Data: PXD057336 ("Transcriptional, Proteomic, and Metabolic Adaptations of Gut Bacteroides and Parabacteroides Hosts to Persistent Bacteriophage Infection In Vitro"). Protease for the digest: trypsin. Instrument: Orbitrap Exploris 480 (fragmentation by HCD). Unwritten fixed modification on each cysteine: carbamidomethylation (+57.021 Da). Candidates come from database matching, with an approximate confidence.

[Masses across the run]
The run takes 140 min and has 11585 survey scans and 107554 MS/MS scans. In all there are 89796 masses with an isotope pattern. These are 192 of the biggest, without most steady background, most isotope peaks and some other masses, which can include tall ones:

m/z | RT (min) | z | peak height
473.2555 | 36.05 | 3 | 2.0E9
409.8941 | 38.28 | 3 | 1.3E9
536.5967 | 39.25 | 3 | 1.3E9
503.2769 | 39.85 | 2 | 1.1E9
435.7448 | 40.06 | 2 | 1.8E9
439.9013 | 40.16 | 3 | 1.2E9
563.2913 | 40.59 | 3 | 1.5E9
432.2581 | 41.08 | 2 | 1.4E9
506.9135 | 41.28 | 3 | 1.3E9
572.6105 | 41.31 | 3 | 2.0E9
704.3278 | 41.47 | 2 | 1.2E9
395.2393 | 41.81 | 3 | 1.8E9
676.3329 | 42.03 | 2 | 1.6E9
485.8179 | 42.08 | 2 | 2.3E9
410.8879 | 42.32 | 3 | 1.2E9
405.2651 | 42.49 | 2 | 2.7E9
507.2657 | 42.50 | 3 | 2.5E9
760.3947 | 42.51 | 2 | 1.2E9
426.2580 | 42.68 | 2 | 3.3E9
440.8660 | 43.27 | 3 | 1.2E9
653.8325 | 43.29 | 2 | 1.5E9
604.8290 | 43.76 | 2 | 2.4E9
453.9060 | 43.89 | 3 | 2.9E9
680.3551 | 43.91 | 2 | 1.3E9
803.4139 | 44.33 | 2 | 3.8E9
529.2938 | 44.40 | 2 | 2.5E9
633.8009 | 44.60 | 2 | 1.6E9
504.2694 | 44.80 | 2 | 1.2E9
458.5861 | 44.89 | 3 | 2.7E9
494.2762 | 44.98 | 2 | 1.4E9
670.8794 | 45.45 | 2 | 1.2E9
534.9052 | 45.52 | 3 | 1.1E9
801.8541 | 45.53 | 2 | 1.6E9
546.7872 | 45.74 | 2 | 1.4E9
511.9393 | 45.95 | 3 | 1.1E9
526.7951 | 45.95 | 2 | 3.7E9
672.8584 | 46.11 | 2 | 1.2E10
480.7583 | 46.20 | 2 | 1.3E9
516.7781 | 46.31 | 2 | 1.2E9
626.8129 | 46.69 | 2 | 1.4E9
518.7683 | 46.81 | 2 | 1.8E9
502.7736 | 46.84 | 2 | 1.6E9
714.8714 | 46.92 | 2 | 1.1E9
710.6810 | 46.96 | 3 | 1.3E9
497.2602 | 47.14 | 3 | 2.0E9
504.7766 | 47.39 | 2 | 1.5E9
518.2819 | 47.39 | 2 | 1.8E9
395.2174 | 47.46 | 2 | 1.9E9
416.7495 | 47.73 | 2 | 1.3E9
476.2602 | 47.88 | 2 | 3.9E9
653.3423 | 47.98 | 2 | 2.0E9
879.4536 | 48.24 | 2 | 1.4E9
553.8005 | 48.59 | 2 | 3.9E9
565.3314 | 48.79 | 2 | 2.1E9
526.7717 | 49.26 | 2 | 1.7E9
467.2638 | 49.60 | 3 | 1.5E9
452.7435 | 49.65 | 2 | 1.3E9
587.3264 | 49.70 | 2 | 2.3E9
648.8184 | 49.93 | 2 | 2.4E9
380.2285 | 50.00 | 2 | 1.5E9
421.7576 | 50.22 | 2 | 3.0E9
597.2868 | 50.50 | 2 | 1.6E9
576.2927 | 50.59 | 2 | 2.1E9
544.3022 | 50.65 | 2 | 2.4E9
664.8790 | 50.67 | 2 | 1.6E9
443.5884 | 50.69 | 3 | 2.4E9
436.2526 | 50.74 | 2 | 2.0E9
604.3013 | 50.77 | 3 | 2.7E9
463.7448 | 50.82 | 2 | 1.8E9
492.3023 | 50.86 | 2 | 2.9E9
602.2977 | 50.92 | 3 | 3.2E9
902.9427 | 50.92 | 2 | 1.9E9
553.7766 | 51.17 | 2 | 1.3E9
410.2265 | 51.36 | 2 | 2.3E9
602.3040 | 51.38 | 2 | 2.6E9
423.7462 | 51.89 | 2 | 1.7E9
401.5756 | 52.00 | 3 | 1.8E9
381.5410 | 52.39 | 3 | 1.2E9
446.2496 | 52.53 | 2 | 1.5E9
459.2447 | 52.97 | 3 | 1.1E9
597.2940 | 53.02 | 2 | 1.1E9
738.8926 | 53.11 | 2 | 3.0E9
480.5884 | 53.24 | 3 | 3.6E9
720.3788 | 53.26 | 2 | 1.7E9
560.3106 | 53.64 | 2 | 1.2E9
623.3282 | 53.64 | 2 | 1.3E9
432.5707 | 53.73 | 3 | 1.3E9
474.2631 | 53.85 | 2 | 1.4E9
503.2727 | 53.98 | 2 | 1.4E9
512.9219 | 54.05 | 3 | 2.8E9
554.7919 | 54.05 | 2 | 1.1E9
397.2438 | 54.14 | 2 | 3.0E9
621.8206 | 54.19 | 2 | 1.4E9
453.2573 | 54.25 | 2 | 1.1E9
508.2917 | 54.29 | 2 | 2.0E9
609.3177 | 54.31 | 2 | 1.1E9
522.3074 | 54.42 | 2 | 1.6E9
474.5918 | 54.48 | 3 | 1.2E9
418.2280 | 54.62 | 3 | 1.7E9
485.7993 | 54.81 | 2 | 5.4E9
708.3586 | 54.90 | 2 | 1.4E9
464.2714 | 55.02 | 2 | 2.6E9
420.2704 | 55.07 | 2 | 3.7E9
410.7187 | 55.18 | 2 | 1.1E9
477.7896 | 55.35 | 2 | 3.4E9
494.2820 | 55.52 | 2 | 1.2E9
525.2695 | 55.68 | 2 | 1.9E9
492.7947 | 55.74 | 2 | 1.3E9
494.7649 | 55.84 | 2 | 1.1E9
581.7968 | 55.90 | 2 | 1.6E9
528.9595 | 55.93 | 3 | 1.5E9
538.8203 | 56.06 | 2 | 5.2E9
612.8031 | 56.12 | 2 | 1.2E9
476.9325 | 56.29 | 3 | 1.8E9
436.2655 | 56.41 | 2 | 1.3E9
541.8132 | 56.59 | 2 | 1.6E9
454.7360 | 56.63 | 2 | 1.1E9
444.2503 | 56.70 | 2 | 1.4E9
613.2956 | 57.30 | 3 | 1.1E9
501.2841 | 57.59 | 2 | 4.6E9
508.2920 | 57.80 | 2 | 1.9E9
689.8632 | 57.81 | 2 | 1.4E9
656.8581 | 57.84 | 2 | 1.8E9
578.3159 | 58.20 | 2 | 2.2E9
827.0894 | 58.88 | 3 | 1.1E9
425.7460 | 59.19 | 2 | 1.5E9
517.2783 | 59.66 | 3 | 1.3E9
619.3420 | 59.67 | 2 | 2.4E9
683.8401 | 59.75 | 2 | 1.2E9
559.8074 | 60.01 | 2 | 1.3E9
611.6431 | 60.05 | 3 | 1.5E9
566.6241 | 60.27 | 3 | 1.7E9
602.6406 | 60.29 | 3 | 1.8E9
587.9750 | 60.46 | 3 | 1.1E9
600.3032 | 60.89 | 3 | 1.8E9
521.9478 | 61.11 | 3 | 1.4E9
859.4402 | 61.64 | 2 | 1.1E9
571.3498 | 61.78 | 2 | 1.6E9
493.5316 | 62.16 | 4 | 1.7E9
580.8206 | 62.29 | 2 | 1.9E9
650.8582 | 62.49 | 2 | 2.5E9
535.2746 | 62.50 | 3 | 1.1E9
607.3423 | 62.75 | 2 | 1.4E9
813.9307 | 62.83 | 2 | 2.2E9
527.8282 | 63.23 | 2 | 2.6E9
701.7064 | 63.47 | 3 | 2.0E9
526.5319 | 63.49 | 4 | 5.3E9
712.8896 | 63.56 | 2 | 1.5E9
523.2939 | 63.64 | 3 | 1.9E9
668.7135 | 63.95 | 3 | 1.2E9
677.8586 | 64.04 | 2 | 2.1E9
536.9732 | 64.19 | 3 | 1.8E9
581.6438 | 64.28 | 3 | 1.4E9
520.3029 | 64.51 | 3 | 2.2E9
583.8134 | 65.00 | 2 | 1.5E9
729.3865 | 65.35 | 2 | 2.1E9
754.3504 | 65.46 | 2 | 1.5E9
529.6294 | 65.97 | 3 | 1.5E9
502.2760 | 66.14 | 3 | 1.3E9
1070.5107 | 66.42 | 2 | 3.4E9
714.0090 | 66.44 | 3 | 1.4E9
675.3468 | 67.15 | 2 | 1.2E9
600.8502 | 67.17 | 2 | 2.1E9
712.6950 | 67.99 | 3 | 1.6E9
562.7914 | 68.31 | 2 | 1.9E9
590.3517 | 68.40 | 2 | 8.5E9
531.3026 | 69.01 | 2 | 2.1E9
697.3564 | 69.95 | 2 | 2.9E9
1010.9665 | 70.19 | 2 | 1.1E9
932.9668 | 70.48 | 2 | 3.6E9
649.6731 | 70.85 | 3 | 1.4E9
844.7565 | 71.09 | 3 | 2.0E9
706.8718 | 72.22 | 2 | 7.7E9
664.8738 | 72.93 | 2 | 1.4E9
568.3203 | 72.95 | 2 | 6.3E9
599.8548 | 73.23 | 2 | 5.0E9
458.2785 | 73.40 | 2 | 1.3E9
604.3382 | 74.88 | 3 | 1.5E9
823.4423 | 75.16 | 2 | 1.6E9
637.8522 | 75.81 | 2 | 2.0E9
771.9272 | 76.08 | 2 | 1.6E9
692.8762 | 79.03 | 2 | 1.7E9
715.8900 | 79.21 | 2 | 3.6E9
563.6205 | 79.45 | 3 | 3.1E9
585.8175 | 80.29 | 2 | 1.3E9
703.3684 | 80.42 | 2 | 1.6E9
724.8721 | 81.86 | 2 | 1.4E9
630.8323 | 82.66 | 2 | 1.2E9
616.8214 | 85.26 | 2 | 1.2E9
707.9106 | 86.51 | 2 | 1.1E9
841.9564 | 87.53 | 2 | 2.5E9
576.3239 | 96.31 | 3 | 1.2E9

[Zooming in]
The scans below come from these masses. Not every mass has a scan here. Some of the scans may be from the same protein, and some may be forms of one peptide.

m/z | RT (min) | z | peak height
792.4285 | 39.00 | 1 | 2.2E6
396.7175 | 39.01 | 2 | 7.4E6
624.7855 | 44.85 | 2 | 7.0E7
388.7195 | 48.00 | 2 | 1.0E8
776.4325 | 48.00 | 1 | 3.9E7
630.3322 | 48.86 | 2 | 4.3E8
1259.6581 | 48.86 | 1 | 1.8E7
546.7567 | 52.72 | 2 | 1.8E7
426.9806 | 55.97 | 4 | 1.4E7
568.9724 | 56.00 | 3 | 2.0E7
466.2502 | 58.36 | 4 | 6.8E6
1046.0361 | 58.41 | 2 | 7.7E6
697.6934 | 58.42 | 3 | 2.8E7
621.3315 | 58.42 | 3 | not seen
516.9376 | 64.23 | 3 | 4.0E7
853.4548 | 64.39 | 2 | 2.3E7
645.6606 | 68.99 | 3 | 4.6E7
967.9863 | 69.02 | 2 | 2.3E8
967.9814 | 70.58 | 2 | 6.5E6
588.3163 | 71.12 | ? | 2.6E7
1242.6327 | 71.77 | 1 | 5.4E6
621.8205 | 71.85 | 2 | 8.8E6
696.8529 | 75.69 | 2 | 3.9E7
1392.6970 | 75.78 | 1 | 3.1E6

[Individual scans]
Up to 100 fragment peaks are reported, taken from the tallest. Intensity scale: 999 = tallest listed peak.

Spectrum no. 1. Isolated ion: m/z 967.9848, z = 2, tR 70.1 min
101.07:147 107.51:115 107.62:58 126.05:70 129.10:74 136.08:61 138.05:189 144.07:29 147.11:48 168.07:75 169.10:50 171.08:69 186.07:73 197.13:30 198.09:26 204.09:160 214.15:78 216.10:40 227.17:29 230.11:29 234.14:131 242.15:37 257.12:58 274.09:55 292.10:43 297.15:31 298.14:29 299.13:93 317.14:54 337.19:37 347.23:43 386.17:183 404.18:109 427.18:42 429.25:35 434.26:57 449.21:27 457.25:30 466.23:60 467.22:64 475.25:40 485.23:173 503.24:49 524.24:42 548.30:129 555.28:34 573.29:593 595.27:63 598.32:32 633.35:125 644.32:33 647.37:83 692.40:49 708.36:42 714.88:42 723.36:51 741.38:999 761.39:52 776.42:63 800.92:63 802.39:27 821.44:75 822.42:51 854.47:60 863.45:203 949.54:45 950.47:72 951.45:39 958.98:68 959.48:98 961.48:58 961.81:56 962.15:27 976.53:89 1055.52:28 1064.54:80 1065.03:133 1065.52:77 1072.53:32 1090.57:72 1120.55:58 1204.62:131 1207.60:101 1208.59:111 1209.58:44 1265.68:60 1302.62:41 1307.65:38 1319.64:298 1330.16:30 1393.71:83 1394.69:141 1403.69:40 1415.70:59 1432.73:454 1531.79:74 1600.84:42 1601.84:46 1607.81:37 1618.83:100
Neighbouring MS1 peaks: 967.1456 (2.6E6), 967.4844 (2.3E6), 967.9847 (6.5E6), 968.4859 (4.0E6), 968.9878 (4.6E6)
Ions assigned:
- 101.07: immonium Q
- 129.10: y_1-18
- 147.11: y_1
- 171.08: b_2-18
- 234.14: y_2
- 299.13: b_3-18
- 317.14: b_3
- 347.23: y_3
- 386.17: b_4-18
- 404.18: b_4
- 434.26: y_4
- 475.25: a_5
- 485.23: b_5-18
- 503.24: b_5
- 548.30: y_5
- 598.32: b_6-18
- 647.37: y_6
- 708.36: y_13-17^2+
- 776.42: y_7
- 863.45: y_8
- 958.98: prec-18^2+
- 959.48: prec-17^2+
- 976.53: y_9
- 1072.53: b_10
- 1090.57: y_10
- 1204.62: y_11
- 1302.62: y_12-17
- 1319.64: y_12
- 1415.70: y_13-17
- 1432.73: y_13
- 1531.79: y_14
- 1618.83: y_15
ID: STQSVLDNNLSEVNSISK [99%]

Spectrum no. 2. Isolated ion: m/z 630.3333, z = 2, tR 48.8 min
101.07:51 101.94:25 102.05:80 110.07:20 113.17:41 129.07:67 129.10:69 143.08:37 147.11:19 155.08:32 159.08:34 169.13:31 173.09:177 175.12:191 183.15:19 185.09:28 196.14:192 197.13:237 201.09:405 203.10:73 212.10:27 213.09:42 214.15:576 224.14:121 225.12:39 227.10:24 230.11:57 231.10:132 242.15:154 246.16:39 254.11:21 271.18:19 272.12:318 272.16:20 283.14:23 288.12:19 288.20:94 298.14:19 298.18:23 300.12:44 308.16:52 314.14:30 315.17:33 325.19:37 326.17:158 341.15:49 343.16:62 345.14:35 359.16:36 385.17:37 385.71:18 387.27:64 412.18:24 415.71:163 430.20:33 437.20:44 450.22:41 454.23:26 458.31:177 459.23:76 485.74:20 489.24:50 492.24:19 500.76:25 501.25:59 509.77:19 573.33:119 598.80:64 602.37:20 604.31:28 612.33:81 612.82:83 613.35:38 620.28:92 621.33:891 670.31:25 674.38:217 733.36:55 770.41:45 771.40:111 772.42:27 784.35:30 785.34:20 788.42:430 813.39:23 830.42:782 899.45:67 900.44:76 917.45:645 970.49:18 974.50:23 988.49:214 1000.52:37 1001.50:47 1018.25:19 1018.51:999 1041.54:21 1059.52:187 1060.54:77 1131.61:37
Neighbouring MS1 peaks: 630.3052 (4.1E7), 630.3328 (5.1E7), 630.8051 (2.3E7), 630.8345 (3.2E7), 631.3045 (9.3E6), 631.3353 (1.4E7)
Ions assigned:
- 101.07: a_1
- 102.05: immonium E
- 175.12: y_1
- 203.10: internal TE-28
- 213.09: internal TE-18
- 214.15: a_2
- 224.14: b_2-18
- 225.12: b_2-17
- 231.10: internal TE
- 242.15: b_2
- 271.18: y_2-17
- 288.12: internal TDA
- 288.20: y_2
- 325.19: b_3-18
- 326.17: b_3-17
- 345.14: internal TEN
- 385.71: y_7-18^2+
- 387.27: y_3
- 454.23: b_4-18
- 458.31: y_4
- 459.23: y_8^2+
- 500.76: y_9-18^2+
- 501.25: y_9-17^2+
- 509.77: y_9^2+
- 573.33: y_5
- 621.33: prec-18^2+
- 674.38: y_6
- 770.41: y_7-18
- 771.40: y_7-17
- 788.42: y_7
- 899.45: y_8-18
- 900.44: y_8-17
- 1018.51: y_9
ID: QITENTDAVIR [99%]
Another precursor seems to contribute: AEAASPLMNEAR, 2+, precursor 630.31. Ions: b_2 201.09, y_2 246.16, b_3 272.12, b_5 430.20, y_4 489.24, y_5 620.28, y_6 733.36, y_7 830.42, y_8 917.45, y_9 988.49, y_10 1059.52

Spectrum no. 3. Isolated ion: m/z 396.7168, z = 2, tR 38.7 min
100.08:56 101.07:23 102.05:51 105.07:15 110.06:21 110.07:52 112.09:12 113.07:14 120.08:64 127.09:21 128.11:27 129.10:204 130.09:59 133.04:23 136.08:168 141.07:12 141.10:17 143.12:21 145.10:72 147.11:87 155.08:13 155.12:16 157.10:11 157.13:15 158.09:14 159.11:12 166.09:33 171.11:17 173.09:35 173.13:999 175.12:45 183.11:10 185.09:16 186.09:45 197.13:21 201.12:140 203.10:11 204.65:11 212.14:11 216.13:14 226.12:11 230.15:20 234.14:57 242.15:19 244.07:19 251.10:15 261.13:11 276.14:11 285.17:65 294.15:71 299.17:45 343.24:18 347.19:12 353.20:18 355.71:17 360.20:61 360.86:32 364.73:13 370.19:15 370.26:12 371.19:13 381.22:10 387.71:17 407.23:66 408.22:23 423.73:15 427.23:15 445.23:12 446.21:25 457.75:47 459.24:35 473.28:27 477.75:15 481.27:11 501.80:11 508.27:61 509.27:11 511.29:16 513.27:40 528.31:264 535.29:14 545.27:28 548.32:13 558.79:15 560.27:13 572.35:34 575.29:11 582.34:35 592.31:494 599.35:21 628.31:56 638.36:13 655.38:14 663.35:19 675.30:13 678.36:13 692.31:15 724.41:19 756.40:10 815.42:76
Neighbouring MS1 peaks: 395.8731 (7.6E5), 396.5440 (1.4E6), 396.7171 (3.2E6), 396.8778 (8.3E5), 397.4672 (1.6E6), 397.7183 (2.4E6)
Ions assigned:
- 101.07: immonium Q
- 129.10: y_1-18
- 130.09: y_1-17
- 143.12: internal IG-28
- 147.11: y_1
- 158.09: internal GQ-28
- 171.11: internal IG
- 173.13: a_2
- 183.11: b_2-18
- 186.09: internal GQ
- 201.12: b_2
- 230.15: a_3
- 242.15: internal QL
- 261.13: internal LM(ox)
- 276.14: y_2-18
- 294.15: y_2
- 299.17: internal IGQ
- 343.24: y_3-64
- 387.71: prec-18^2+
- 407.23: y_3
- 446.21: internal GQLM(ox)
- 481.27: b_5-18
- 528.31: y_5-64
- 535.29: y_4
- 575.29: y_5-17
- 592.31: y_5
- 628.31: b_6-18
ID: SIGQLM(ox)K [99%]

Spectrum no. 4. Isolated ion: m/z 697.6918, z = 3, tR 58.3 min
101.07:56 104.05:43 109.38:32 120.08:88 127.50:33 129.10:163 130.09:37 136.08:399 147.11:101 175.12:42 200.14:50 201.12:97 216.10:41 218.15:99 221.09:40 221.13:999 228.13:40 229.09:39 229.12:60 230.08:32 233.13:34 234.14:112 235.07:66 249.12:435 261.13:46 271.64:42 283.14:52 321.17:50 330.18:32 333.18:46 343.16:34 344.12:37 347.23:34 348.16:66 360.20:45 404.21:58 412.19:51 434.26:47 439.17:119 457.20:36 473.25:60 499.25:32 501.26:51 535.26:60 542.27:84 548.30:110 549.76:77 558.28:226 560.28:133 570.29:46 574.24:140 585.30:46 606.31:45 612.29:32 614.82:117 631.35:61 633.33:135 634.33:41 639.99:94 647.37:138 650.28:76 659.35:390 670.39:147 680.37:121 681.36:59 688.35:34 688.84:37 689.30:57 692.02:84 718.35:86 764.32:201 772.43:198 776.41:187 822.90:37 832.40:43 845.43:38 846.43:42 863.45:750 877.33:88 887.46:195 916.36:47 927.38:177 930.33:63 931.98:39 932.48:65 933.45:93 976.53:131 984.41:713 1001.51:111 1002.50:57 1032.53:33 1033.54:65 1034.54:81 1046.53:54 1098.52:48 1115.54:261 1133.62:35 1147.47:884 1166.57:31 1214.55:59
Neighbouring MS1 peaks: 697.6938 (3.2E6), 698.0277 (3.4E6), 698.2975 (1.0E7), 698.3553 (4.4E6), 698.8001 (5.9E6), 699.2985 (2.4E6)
Against scan 1, this peptide measures about 156.10 Da heavier. The peaks in common include scan 1's y_2, y_3, y_4, y_5, y_6, y_7, y_8 and y_9. Moved by the same mass: scan 1's b_3 to 473.25 (b_4 here), b_4 to 560.28 (b_5 here), b_5 to 659.35 (b_6 here).
Ions assigned:
- 101.07: immonium Q
- 129.10: y_1-18
- 130.09: y_1-17
- 147.11: y_1
- 234.14: y_2
- 271.64: b_5-18^2+
- 321.17: b_6-18^2+
- 330.18: b_6^2+
- 343.16: internal LDN
- 344.12: internal DNN
- 347.23: y_3
- 434.26: y_4
- 473.25: b_4
- 542.27: b_5-18
- 548.30: y_5
- 549.76: b_10-17^2+
- 558.28: b_10^2+
- 560.28: b_5
- 606.31: b_11-17^2+
- 614.82: b_11^2+
- 631.35: a_6
- 647.37: y_6
- 659.35: b_6
- 692.02: prec-17^3+
- 772.43: b_7
- 776.41: y_7
- 845.43: y_8-18
- 863.45: y_8
- 887.46: b_8
- 976.53: y_9
- 1098.52: b_10-17
- 1115.54: b_10
ID: RSTQSVLDNNLSEVNSISK [99%]
Another precursor seems to contribute: TFYGYNDMADAK, 2+, precursor 698.30. Ions: y_2 218.15, b_2 249.12, y_3 333.18, y_4 404.21, b_3 412.19, y_5 535.26, y_6 650.28, y_7 764.32, y_8 927.38, y_9 984.41, y_10 1147.47

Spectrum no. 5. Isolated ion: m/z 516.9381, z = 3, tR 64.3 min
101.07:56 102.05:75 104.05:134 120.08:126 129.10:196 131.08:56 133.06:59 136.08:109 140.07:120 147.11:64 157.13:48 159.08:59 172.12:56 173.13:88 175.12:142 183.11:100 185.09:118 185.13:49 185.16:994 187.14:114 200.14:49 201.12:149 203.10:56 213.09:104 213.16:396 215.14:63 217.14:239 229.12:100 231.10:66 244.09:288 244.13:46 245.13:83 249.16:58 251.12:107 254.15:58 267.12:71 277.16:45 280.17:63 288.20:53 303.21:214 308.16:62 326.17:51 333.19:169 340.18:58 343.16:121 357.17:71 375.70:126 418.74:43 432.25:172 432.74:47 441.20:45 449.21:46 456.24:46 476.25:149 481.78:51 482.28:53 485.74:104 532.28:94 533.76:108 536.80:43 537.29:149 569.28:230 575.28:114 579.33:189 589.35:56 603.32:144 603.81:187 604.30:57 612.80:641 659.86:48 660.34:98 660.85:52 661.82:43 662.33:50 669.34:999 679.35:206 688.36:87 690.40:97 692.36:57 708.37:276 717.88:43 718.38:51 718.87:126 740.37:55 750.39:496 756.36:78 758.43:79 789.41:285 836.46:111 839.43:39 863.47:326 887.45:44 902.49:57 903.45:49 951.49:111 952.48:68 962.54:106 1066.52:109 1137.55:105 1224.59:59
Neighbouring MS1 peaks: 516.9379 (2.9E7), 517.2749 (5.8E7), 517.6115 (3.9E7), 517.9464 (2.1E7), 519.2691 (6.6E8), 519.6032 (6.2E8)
Ions assigned:
- 101.07: immonium Q
- 102.05: a_1
- 120.08: immonium F
- 175.12: y_1
- 203.10: a_2
- 213.09: b_2-18
- 231.10: b_2
- 303.21: y_2
- 326.17: b_3-18
- 340.18: y_5^2+
- 343.16: internal DQV
- 357.17: internal IDQ
- 375.70: y_6^2+
- 441.20: b_4-18
- 456.24: internal IDQV
- 481.78: y_8^2+
- 482.28: y_8^2+ iso1
- 532.28: y_4
- 536.80: y_9-18^2+
- 537.29: y_9-17^2+
- 603.32: y_10^2+
- 659.86: y_11^2+
- 662.33: y_5-17
- 679.35: y_5
- 750.39: y_6
- 863.47: y_7
- 962.54: y_8
ID: ETIDQVIAFNDKR [99%]
Another precursor seems to contribute: LVLSADDKEFVGTR, 3+, precursor 517.28. Ions: b_2 213.16, y_3 333.19, y_5 579.33, y_6 708.37, y_7 836.46, y_8 951.49, y_9 1066.52, y_10 1137.55, y_11 1224.59

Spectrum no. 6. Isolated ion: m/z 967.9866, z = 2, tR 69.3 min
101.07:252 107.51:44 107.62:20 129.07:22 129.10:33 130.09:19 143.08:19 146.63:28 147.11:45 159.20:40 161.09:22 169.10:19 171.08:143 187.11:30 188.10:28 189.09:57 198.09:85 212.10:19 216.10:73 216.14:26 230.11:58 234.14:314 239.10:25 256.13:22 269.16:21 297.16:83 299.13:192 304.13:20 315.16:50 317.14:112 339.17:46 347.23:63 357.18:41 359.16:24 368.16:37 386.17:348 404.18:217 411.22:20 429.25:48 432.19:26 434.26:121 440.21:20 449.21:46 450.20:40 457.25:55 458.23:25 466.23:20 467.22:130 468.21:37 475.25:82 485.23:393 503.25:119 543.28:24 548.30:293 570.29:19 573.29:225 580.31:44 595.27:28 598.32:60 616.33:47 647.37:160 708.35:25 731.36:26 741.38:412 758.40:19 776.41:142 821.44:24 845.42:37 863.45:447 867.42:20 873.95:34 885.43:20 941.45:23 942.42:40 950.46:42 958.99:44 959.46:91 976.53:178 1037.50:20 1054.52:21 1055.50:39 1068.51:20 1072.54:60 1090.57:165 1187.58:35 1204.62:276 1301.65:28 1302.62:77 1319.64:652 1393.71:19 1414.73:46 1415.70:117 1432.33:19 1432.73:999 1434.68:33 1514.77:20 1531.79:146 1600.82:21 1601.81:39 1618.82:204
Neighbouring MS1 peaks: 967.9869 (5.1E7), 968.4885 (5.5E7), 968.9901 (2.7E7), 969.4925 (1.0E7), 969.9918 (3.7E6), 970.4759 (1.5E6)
The same precursor as scan 1. Shared peaks include scan 1's y_8, y_9, y_10, y_11, y_12, y_13, y_14 and y_15.
Ions assigned:
- 101.07: immonium Q
- 129.10: y_1-18
- 130.09: y_1-17
- 147.11: y_1
- 161.09: a_2
- 169.10: internal SV-18
- 171.08: b_2-18
- 187.11: internal SV
- 188.10: internal QS-28
- 189.09: b_2
- 198.09: internal QS-18
- 212.10: internal TQ-18
- 216.10: internal QS
- 216.14: y_2-18
- 230.11: internal TQ
- 234.14: y_2
- 297.16: internal QSV-18
- 299.13: b_3-18
- 315.16: internal QSV
- 317.14: b_3
- 347.23: y_3
- 386.17: b_4-18
- 404.18: b_4
- 434.26: y_4
- 475.25: a_5
- 485.23: b_5-18
- 503.25: b_5
- 548.30: y_5
- 598.32: b_6-18
- 616.33: b_6
- 647.37: y_6
- 708.35: y_13-17^2+
- 731.36: b_7
- 758.40: y_7-18
- 776.41: y_7
- 863.45: y_8
- 873.95: y_16^2+
- 942.42: b_9-17
- 958.99: prec-18^2+
- 959.46: prec-17^2+
- 976.53: y_9
- 1054.52: b_10-18
- 1055.50: b_10-17
- 1090.57: y_10
- 1187.58: y_11-17
- 1204.62: y_11
- 1302.62: y_12-17
- 1319.64: y_12
- 1415.70: y_13-17
- 1432.73: y_13
- 1514.77: y_14-17
- 1531.79: y_14
- 1600.82: y_15-18
- 1601.81: y_15-17
- 1618.82: y_15
ID: STQSVLDNNLSEVNSISK [99%]

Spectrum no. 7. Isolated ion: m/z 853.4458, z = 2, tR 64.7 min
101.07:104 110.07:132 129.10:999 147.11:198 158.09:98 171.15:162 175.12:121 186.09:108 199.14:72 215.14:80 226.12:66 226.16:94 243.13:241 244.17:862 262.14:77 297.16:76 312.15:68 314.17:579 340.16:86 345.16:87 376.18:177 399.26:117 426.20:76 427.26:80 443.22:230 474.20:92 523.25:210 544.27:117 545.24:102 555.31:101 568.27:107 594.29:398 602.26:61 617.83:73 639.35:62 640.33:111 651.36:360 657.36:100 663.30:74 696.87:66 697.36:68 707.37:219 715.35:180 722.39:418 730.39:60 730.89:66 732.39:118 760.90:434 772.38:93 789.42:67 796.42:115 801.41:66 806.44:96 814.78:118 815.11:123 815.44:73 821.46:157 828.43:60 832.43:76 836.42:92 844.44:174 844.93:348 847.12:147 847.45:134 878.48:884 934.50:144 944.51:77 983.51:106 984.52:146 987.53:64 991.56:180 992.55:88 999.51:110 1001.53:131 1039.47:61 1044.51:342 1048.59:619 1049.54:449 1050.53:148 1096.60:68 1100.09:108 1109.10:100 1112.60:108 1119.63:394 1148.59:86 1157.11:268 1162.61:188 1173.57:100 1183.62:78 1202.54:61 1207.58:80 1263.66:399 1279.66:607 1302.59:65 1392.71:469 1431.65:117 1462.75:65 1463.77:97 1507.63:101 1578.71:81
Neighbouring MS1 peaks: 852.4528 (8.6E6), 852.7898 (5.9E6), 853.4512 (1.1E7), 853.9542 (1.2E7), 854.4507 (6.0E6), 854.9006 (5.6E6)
Ions assigned:
- 101.07: immonium Q
- 129.10: y_1-18
- 147.11: y_1
- 158.09: a_2
- 186.09: b_2
- 262.14: y_2
- 297.16: b_3-17
- 376.18: y_3
- 426.20: b_4-17
- 443.22: b_4
- 523.25: y_4
- 544.27: b_5
- 594.29: y_5
- 639.35: b_6-18
- 640.33: b_6-17
- 657.36: b_6
- 707.37: y_6
- 760.90: y_13^2+
- 772.38: b_7
- 796.42: y_14^2+
- 806.44: y_7
- 844.44: prec-18^2+
- 844.93: prec-17^2+
- 934.50: y_8
- 999.51: b_9
- 1112.60: b_10
- 1162.61: y_10
- 1183.62: b_11
- 1263.66: y_11
- 1392.71: y_12
ID: NAKETIDQVIAFNDK [90%]
Another precursor seems to contribute: NPQGGIVKQEASIHISNLNPVDPK, 3+, precursor 852.46. Ions: y_2 244.17, b_3 340.16, y_5 555.31, y_9 983.51, y_10 1096.60

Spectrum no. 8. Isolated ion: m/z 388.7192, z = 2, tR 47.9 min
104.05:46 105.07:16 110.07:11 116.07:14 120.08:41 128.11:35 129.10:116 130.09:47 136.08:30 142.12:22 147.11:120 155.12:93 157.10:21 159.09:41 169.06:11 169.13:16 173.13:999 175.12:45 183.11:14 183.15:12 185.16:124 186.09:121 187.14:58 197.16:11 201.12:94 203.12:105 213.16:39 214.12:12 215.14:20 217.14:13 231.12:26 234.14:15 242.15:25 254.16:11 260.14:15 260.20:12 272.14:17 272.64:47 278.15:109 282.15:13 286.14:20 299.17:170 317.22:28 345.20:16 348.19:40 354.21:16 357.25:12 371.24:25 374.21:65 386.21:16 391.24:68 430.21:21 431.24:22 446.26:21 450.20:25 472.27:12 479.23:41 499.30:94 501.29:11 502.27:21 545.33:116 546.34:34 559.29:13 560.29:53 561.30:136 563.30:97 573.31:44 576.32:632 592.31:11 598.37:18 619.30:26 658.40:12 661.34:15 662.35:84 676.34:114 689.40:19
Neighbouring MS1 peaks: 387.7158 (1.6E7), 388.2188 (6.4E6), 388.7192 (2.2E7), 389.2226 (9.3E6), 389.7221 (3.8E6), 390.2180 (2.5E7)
Relative to scan 3, this peptide measures about 16.00 Da lighter. The peaks in common include that scan's b_2 and y_1. Shifted by that mass: scan 3's y_2 to 278.15, y_3 to 391.24, y_5 to 576.32.
Ions assigned:
- 104.05: immonium M
- 129.10: y_1-18
- 130.09: y_1-17
- 147.11: y_1
- 173.13: a_2
- 183.11: b_2-18
- 186.09: internal GQ
- 201.12: b_2
- 242.15: internal QL
- 260.14: y_2-18
- 278.15: y_2
- 299.17: internal IGQ
- 345.20: y_6^2+
- 374.21: y_3-17
- 391.24: y_3
- 430.21: internal GQLM
- 502.27: y_4-17
- 559.29: y_5-17
- 576.32: y_5
- 689.40: y_6
ID: SIGQLMK [98%]
Another precursor seems to contribute: RPFTAIMGGSK, 3+, precursor 388.88. Ions: y_2 234.14, y_4 348.19, y_5 479.23, b_5 573.31, y_6 592.31

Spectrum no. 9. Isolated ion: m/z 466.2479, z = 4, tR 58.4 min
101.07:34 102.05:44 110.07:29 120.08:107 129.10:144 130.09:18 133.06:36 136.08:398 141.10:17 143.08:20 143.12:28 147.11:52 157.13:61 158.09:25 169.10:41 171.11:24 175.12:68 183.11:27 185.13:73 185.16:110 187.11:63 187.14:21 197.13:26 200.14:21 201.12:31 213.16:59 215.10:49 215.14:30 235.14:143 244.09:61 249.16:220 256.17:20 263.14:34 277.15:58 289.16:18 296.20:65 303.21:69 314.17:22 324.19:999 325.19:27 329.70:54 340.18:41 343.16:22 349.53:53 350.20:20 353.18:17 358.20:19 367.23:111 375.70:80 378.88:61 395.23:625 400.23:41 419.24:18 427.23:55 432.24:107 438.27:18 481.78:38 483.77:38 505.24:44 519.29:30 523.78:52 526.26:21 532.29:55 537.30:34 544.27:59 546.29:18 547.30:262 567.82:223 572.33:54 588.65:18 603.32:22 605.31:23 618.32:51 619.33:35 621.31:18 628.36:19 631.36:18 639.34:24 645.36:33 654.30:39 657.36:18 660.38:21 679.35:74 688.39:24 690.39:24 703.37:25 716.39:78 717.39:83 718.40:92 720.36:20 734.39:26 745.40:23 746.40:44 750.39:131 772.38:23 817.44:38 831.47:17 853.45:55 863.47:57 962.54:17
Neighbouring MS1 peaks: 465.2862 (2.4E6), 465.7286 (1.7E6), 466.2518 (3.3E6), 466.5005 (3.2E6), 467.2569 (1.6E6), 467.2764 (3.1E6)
Compared with scan 7, this peptide measures about 156.09 Da heavier. The peaks in common include that scan's b_5, b_6 and b_7. Moved by the same mass: that scan's y_4 to 679.35 (y_5 here), y_5 to 750.39 (y_6 here), y_6 to 863.47 (y_7 here), y_7 to 962.54 (y_8 here).
Ions assigned:
- 101.07: immonium Q
- 102.05: immonium E
- 120.08: immonium F
- 158.09: a_2
- 175.12: y_1
- 303.21: y_2
- 340.18: y_5^2+
- 375.70: y_6^2+
- 400.23: y_3-18
- 432.24: y_7^2+
- 481.78: y_8^2+
- 526.26: b_5-18
- 532.29: y_4
- 544.27: b_5
- 603.32: y_10^2+
- 639.34: b_6-18
- 657.36: b_6
- 679.35: y_5
- 750.39: y_6
- 772.38: b_7
- 863.47: y_7
- 962.54: y_8
ID: NAKETIDQVIAFNDKR [99%]

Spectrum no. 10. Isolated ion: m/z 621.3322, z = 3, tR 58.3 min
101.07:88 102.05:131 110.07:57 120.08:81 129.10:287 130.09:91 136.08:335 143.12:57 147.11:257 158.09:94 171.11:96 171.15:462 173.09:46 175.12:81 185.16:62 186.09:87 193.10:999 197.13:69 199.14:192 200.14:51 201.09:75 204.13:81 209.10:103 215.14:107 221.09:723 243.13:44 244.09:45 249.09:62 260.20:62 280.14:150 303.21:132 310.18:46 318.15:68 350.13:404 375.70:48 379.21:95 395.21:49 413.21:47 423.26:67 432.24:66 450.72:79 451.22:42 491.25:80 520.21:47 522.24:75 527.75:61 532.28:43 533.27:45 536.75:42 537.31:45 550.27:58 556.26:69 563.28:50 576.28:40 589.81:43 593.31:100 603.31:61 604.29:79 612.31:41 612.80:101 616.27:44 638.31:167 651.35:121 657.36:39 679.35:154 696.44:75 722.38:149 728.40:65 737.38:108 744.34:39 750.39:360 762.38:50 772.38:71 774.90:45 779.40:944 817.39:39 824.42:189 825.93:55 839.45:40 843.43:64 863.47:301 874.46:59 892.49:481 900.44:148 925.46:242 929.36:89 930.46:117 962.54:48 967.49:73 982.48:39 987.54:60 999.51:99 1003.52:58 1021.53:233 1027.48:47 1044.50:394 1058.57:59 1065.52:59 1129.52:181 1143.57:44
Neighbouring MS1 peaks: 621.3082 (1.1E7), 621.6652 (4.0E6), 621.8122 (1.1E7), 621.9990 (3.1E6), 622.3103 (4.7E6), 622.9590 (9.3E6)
The same neutral mass as scan 9, in a different charge state and at about the same time. Recurring here: that scan's y_2, y_4, y_5, y_6, y_6^2+, y_7, y_7^2+ and y_8.
Ions assigned:
- 101.07: immonium Q
- 102.05: immonium E
- 120.08: immonium F
- 158.09: a_2
- 175.12: y_1
- 186.09: b_2
- 303.21: y_2
- 375.70: y_6^2+
- 432.24: y_7^2+
- 450.72: b_8^2+
- 532.28: y_4
- 651.35: y_11-17^2+
- 657.36: b_6
- 679.35: y_5
- 750.39: y_6
- 772.38: b_7
- 774.90: y_13^2+
- 863.47: y_7
- 900.44: b_8
- 962.54: y_8
- 982.48: b_9-17
- 999.51: b_9
ID: NAKETIDQVIAFNDKR [99%]
Another precursor seems to contribute: IGM(ox)TSVFSAEGK, 2+, precursor 621.80. Ions: y_1 147.11, b_2 171.11, y_2 204.13, b_3 318.15, y_5 491.25, y_6 638.31, y_7 737.38, y_8 824.42, y_9 925.46, y_11 1129.52

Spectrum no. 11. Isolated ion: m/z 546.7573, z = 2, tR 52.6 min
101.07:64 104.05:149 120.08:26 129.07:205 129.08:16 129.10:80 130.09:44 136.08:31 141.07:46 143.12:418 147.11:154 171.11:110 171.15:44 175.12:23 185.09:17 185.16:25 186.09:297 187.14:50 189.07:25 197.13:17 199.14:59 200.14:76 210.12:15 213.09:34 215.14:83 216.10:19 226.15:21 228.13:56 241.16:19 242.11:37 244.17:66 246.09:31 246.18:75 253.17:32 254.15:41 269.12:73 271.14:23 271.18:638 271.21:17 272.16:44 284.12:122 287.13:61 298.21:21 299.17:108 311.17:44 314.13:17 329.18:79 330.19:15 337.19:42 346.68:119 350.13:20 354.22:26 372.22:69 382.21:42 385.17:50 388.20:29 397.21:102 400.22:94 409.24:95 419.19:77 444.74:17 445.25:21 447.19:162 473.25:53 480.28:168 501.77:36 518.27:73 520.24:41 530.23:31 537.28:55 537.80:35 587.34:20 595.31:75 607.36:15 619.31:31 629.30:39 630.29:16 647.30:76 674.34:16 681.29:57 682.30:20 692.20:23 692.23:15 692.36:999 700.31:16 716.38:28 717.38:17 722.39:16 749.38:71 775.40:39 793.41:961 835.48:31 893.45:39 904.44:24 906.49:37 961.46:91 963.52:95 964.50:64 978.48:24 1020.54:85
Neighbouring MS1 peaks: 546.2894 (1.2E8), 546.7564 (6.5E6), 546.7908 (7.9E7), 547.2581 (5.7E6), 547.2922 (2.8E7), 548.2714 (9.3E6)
Ions assigned:
- 104.05: immonium M
- 129.10: y_1-18
- 130.09: y_1-17
- 147.11: y_1
- 189.07: b_2
- 226.15: y_2-18
- 244.17: y_2
- 246.09: b_3
- 587.34: y_5
- 716.38: y_6
- 904.44: y_8
- 961.46: y_9
ID: MGGMETELPK [90%]
Another precursor seems to contribute: AGGITPDAYVK, 2+, precursor 546.29. Ions: b_2 129.07, b_3 186.09, y_2 246.18, b_4 299.17, b_5 400.22, y_3 409.24, y_4 480.28, y_5 595.31, y_6 692.36, y_7 793.41, y_8 906.49, y_10 1020.54

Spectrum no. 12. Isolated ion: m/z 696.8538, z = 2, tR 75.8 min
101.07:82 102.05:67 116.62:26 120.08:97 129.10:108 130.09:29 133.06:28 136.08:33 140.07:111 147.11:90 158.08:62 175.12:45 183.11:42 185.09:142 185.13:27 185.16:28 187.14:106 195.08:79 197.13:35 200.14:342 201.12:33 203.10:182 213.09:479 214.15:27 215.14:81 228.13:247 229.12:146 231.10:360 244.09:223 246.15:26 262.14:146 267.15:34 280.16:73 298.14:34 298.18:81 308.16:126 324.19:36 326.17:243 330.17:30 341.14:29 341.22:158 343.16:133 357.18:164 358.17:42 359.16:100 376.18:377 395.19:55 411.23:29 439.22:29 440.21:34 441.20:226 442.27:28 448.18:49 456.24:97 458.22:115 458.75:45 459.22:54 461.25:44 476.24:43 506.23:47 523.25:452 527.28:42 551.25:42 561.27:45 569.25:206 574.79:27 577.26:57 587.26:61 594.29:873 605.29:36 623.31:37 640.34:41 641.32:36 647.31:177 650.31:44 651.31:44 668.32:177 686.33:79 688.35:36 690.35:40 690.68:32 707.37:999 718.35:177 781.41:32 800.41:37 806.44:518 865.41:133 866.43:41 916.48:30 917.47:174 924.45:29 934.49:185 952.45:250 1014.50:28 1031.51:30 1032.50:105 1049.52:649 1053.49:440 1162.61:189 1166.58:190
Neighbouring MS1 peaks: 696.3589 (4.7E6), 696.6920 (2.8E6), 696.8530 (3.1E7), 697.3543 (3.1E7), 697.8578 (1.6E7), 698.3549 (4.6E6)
Against scan 5, the neutral mass is about 156.10 Da lighter. The peaks in common include scan 5's b_2. Moved by the same mass: scan 5's y_2 to 147.11 (y_1 here), y_4 to 376.18 (y_3 here), y_5 to 523.25 (y_4 here), y_6 to 594.29 (y_5 here), y_7 to 707.37 (y_6 here).
Ions assigned:
- 101.07: immonium Q
- 102.05: a_1
- 120.08: immonium F
- 129.10: y_1-18
- 130.09: y_1-17
- 147.11: y_1
- 185.13: internal IA
- 187.14: internal TI-28
- 197.13: internal TI-18
- 201.12: internal ID-28
- 203.10: a_2
- 213.09: b_2-18
- 215.14: internal TI
- 229.12: internal ID
- 231.10: b_2
- 244.09: internal DQ
- 262.14: y_2
- 326.17: b_3-18
- 343.16: internal DQV
- 357.18: internal IDQ
- 358.17: y_3-18
- 359.16: y_3-17
- 376.18: y_3
- 441.20: b_4-18
- 448.18: internal AFND
- 456.24: internal IDQV
- 458.22: internal TIDQ
- 458.75: y_8-18^2+
- 506.23: y_4-17
- 523.25: y_4
- 569.25: b_5-18
- 577.26: y_5-17
- 587.26: b_5
- 594.29: y_5
- 668.32: b_6-18
- 686.33: b_6
- 690.35: y_6-17
- 707.37: y_6
- 781.41: b_7-18
- 806.44: y_7
- 916.48: y_8-18
- 917.47: y_8-17
- 934.49: y_8
- 1031.51: y_9-18
- 1032.50: y_9-17
- 1049.52: y_9
- 1162.61: y_10
ID: ETIDQVIAFNDK [99%]
Another precursor seems to contribute: NLLTSFAGESQAR, 2+, precursor 697.36. Ions: y_1 175.12, b_2 228.13, b_3 341.22, b_4 442.27, y_4 461.25, y_6 647.31, y_7 718.35, y_8 865.41, y_9 952.45, y_10 1053.49, y_11 1166.58

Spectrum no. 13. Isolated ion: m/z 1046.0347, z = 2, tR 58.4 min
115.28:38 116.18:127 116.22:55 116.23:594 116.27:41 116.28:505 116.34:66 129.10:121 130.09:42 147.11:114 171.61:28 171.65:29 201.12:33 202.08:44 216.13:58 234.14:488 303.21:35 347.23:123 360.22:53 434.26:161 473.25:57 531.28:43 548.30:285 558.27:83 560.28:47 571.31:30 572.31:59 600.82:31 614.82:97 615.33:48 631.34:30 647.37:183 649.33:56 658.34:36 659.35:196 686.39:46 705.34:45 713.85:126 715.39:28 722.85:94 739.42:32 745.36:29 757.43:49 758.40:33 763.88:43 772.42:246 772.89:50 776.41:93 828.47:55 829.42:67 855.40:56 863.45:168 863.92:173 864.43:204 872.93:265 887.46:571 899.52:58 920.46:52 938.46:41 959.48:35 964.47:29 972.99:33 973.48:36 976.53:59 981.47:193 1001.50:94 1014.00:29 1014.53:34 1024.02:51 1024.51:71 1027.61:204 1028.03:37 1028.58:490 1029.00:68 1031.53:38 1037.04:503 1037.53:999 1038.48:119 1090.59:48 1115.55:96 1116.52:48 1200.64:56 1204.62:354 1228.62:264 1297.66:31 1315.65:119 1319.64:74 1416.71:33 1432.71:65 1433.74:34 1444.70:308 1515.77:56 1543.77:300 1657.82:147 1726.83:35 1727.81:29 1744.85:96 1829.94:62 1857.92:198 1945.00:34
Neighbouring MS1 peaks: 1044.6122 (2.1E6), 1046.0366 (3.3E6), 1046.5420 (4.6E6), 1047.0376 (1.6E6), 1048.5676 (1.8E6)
The same neutral mass as scan 4, in a different charge state and at about the same time. Shared peaks include that scan's y_2, y_3, y_4, y_5, y_6, y_7, y_8 and y_9.
Ions assigned:
- 129.10: y_1-18
- 130.09: y_1-17
- 147.11: y_1
- 201.12: internal LS
- 202.08: internal NS
- 216.13: y_2-18
- 234.14: y_2
- 347.23: y_3
- 434.26: y_4
- 473.25: b_4
- 531.28: y_5-17
- 548.30: y_5
- 558.27: b_10^2+
- 560.28: b_5
- 614.82: b_11^2+
- 647.37: y_6
- 649.33: b_12-18^2+
- 658.34: b_12^2+
- 659.35: b_6
- 713.85: b_13-18^2+
- 722.85: b_13^2+
- 758.40: y_7-18
- 763.88: b_14-17^2+
- 772.42: b_7
- 776.41: y_7
- 829.42: b_15^2+
- 863.45: y_8
- 863.92: b_16-18^2+
- 864.43: b_16-17^2+
- 872.93: b_16^2+
- 887.46: b_8
- 920.46: b_17-18^2+
- 959.48: y_18-17^2+
- 964.47: b_18-17^2+
- 972.99: b_18^2+
- 976.53: y_9
- 1001.50: b_9
- 1037.04: prec-18^2+
- 1037.53: prec-17^2+
- 1090.59: y_10
- 1115.55: b_10
- 1200.64: a_11
- 1204.62: y_11
- 1228.62: b_11
- 1297.66: b_12-18
- 1315.65: b_12
- 1319.64: y_12
- 1416.71: a_13
- 1432.71: y_13
- 1444.70: b_13
- 1515.77: a_14
- 1543.77: b_14
- 1657.82: b_15
- 1726.83: b_16-18
- 1727.81: b_16-17
- 1744.85: b_16
- 1829.94: y_17-18
- 1857.92: b_17
ID: RSTQSVLDNNLSEVNSISK [99%]

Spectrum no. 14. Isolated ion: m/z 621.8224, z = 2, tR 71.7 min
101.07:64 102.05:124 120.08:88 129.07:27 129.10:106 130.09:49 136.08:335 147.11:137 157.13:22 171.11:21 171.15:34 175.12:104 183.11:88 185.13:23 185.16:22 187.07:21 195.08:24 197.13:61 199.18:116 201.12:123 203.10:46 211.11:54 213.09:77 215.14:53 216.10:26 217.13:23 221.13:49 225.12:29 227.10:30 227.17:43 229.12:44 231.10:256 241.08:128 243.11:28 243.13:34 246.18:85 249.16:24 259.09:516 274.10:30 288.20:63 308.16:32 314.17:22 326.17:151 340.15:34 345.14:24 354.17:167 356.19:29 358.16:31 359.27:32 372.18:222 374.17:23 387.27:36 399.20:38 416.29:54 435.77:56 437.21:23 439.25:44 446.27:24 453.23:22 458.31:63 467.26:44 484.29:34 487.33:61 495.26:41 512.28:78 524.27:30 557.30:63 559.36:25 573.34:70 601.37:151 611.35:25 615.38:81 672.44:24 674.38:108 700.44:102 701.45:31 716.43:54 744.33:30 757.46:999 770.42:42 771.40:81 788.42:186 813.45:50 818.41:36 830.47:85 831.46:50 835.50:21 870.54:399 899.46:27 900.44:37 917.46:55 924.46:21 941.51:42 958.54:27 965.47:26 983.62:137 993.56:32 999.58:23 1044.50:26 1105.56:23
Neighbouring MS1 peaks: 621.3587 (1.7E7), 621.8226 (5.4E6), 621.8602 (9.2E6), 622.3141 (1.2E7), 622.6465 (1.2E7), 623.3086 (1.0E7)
Relative to scan 2, the neutral mass is about 17.02 Da lighter. The peaks in common include scan 2's y_1, y_2, y_3, y_4, y_5, y_6 and y_7. Moved by the same mass: that scan's b_2 to 225.12.
Ions assigned:
- 101.07: immonium Q
- 102.05: immonium E
- 175.12: y_1
- 197.13: a_2
- 225.12: b_2
- 288.20: y_2
- 308.16: b_3-18
- 326.17: b_3
- 387.27: y_3
- 458.31: y_4
- 557.30: y_10-18^2+
- 573.34: y_5
- 674.38: y_6
- 770.42: y_7-18
- 771.40: y_7-17
- 788.42: y_7
- 899.46: y_8-18
- 900.44: y_8-17
- 917.46: y_8
ID: (pyro)-QITENTDAVIR [99%]
Another precursor seems to contribute: EELIGVNAGIVK, 2+, precursor 621.36. Ions: y_1 147.11, y_2 246.18, b_2 259.09, y_3 359.27, b_3 372.18, y_4 416.29, y_5 487.33, y_6 601.37, y_7 700.44, y_8 757.46, y_9 870.54, y_10 983.62

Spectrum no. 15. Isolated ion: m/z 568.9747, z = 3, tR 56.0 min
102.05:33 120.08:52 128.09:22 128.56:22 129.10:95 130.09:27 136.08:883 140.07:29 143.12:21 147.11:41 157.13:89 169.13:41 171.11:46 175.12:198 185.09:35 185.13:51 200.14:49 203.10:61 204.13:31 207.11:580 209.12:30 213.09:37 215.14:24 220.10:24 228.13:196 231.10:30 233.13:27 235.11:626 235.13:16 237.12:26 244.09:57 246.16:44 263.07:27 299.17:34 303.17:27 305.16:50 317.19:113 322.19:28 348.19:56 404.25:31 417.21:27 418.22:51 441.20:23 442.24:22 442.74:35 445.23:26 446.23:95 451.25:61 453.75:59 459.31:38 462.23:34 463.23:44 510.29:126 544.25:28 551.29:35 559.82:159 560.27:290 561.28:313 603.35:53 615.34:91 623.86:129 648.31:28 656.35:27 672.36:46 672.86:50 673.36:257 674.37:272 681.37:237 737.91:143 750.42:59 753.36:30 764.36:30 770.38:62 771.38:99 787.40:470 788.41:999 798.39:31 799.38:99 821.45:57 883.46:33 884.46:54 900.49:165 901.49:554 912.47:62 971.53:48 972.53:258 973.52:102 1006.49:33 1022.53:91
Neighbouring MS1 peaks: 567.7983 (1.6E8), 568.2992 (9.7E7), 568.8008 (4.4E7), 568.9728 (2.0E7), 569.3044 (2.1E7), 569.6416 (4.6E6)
Compared with scan 5, this peptide measures about 156.11 Da heavier. Recurring here: that scan's b_2 and y_1. Moved by the same mass, divided by the ion's charge: that scan's y_6^2+ to 453.75 (y_7^2+ here), y_8^2+ to 559.82 (y_9^2+ here), y_10^2+ to 681.37 (y_11^2+ here), y_11^2+ to 737.91 (y_12^2+ here).
Ions assigned:
- 102.05: a_1
- 120.08: immonium F
- 175.12: y_1
- 203.10: a_2
- 213.09: b_2-18
- 231.10: b_2
- 441.20: b_4-18
- 453.75: y_7^2+
- 459.31: y_3
- 510.29: y_8^2+
- 559.82: y_9^2+
- 615.34: y_10-17^2+
- 623.86: y_10^2+
- 672.36: y_11-18^2+
- 672.86: y_11-17^2+
- 681.37: y_11^2+
- 737.91: y_12^2+
ID: ETIDQVIAFNDKRR [99%]
Another precursor seems to contribute: YAINLNEAAR, 2+, precursor 567.80. Ions: b_2 235.11, y_2 246.16, y_3 317.19, b_3 348.19, y_4 446.23, b_4 462.23, y_5 560.27, y_6 673.36, y_7 787.40, y_8 900.49, y_9 971.53

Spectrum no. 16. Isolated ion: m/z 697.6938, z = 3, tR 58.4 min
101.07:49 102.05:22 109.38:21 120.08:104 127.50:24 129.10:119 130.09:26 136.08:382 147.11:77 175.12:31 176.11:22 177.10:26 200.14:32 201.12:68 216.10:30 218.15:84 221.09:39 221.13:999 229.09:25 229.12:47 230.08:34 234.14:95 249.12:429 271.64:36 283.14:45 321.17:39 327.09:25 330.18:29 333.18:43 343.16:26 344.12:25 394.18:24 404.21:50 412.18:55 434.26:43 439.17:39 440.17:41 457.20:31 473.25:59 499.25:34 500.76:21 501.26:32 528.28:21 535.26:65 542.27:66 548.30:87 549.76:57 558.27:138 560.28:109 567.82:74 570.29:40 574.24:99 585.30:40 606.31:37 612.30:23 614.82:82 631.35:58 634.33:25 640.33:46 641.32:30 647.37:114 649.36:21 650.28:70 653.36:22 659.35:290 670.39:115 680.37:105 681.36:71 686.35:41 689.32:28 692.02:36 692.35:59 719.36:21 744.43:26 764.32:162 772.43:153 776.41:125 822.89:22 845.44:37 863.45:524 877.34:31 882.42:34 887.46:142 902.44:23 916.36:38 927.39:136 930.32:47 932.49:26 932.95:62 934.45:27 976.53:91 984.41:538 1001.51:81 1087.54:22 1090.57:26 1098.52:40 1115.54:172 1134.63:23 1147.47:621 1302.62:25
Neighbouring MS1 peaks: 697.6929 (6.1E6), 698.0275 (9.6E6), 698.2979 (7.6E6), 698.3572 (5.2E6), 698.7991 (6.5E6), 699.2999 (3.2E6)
Same neutral mass as scan 13, at another charge and at about the same time. Shared peaks include that scan's y_2, y_4, y_5, y_6, y_7, y_8, y_9 and y_10.
Ions assigned:
- 101.07: immonium Q
- 102.05: immonium E
- 129.10: y_1-18
- 130.09: y_1-17
- 147.11: y_1
- 234.14: y_2
- 271.64: b_5-18^2+
- 321.17: b_6-18^2+
- 330.18: b_6^2+
- 343.16: internal LDN
- 344.12: internal DNN
- 434.26: y_4
- 473.25: b_4
- 542.27: b_5-18
- 548.30: y_5
- 549.76: b_10-17^2+
- 558.27: b_10^2+
- 560.28: b_5
- 606.31: b_11-17^2+
- 614.82: b_11^2+
- 631.35: a_6
- 647.37: y_6
- 659.35: b_6
- 692.02: prec-17^3+
- 692.35: prec-17^3+ iso1
- 744.43: a_7
- 772.43: b_7
- 776.41: y_7
- 845.44: y_8-18
- 863.45: y_8
- 887.46: b_8
- 976.53: y_9
- 1087.54: a_10
- 1090.57: y_10
- 1098.52: b_10-17
- 1115.54: b_10
- 1302.62: y_12-17
ID: RSTQSVLDNNLSEVNSISK [99%]
Another precursor seems to contribute: TFYGYNDMADAK, 2+, precursor 698.30. Ions: y_2 218.15, b_2 249.12, y_3 333.18, y_4 404.21, b_3 412.18, y_5 535.26, y_6 650.28, y_7 764.32, y_8 927.39, y_9 984.41, y_10 1147.47

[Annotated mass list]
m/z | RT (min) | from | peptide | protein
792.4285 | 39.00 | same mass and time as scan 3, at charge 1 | SIGQLM(ox)K | Serine--tRNA ligase (A0A412P6T2)
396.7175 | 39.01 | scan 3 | SIGQLM(ox)K | Serine--tRNA ligase (A0A412P6T2)
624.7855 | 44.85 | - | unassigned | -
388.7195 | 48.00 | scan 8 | SIGQLMK | Serine--tRNA ligase (A0A412P6T2)
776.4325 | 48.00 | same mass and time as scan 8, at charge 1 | SIGQLMK | Serine--tRNA ligase (A0A412P6T2)
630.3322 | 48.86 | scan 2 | QITENTDAVIR | Serine--tRNA ligase (A0A412P6T2)
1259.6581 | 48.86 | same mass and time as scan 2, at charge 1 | QITENTDAVIR | Serine--tRNA ligase (A0A412P6T2)
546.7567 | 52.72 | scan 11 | MGGMETELPK | Serine--tRNA ligase (A0A412P6T2)
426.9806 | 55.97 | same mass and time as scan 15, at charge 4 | ETIDQVIAFNDKRR | Serine--tRNA ligase (A0A412P6T2)
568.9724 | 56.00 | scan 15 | ETIDQVIAFNDKRR | Serine--tRNA ligase (A0A412P6T2)
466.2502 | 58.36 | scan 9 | NAKETIDQVIAFNDKR | Serine--tRNA ligase (A0A412P6T2)
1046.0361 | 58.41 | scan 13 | RSTQSVLDNNLSEVNSISK | Serine--tRNA ligase (A0A412P6T2)
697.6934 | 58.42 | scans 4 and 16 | RSTQSVLDNNLSEVNSISK | Serine--tRNA ligase (A0A412P6T2)
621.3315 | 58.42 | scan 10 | NAKETIDQVIAFNDKR | Serine--tRNA ligase (A0A412P6T2)
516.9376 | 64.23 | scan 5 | ETIDQVIAFNDKR | Serine--tRNA ligase (A0A412P6T2)
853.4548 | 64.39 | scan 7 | NAKETIDQVIAFNDK | Serine--tRNA ligase (A0A412P6T2)
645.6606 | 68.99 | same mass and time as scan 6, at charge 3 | STQSVLDNNLSEVNSISK | Serine--tRNA ligase (A0A412P6T2)
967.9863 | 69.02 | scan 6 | STQSVLDNNLSEVNSISK | Serine--tRNA ligase (A0A412P6T2)
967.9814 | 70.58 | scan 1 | STQSVLDNNLSEVNSISK | Serine--tRNA ligase (A0A412P6T2)
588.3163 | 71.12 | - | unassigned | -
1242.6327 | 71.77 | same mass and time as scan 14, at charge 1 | (pyro)-QITENTDAVIR | Serine--tRNA ligase (A0A412P6T2)
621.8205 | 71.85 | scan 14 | (pyro)-QITENTDAVIR | Serine--tRNA ligase (A0A412P6T2)
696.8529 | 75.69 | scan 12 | ETIDQVIAFNDK | Serine--tRNA ligase (A0A412P6T2)
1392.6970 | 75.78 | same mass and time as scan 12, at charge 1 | ETIDQVIAFNDK | Serine--tRNA ligase (A0A412P6T2)

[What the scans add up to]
- Scans 1, 2, 3, 4, 5, 6, 7, 8, 9, 10, 11, 12, 13, 14, 15 and 16: 10 peptides of Serine--tRNA ligase (DWX27_15105, A0A412P6T2, Bacteroides intestinalis). These scans cover residues 6-16, 25-66 and 130-139 of its 424 residues.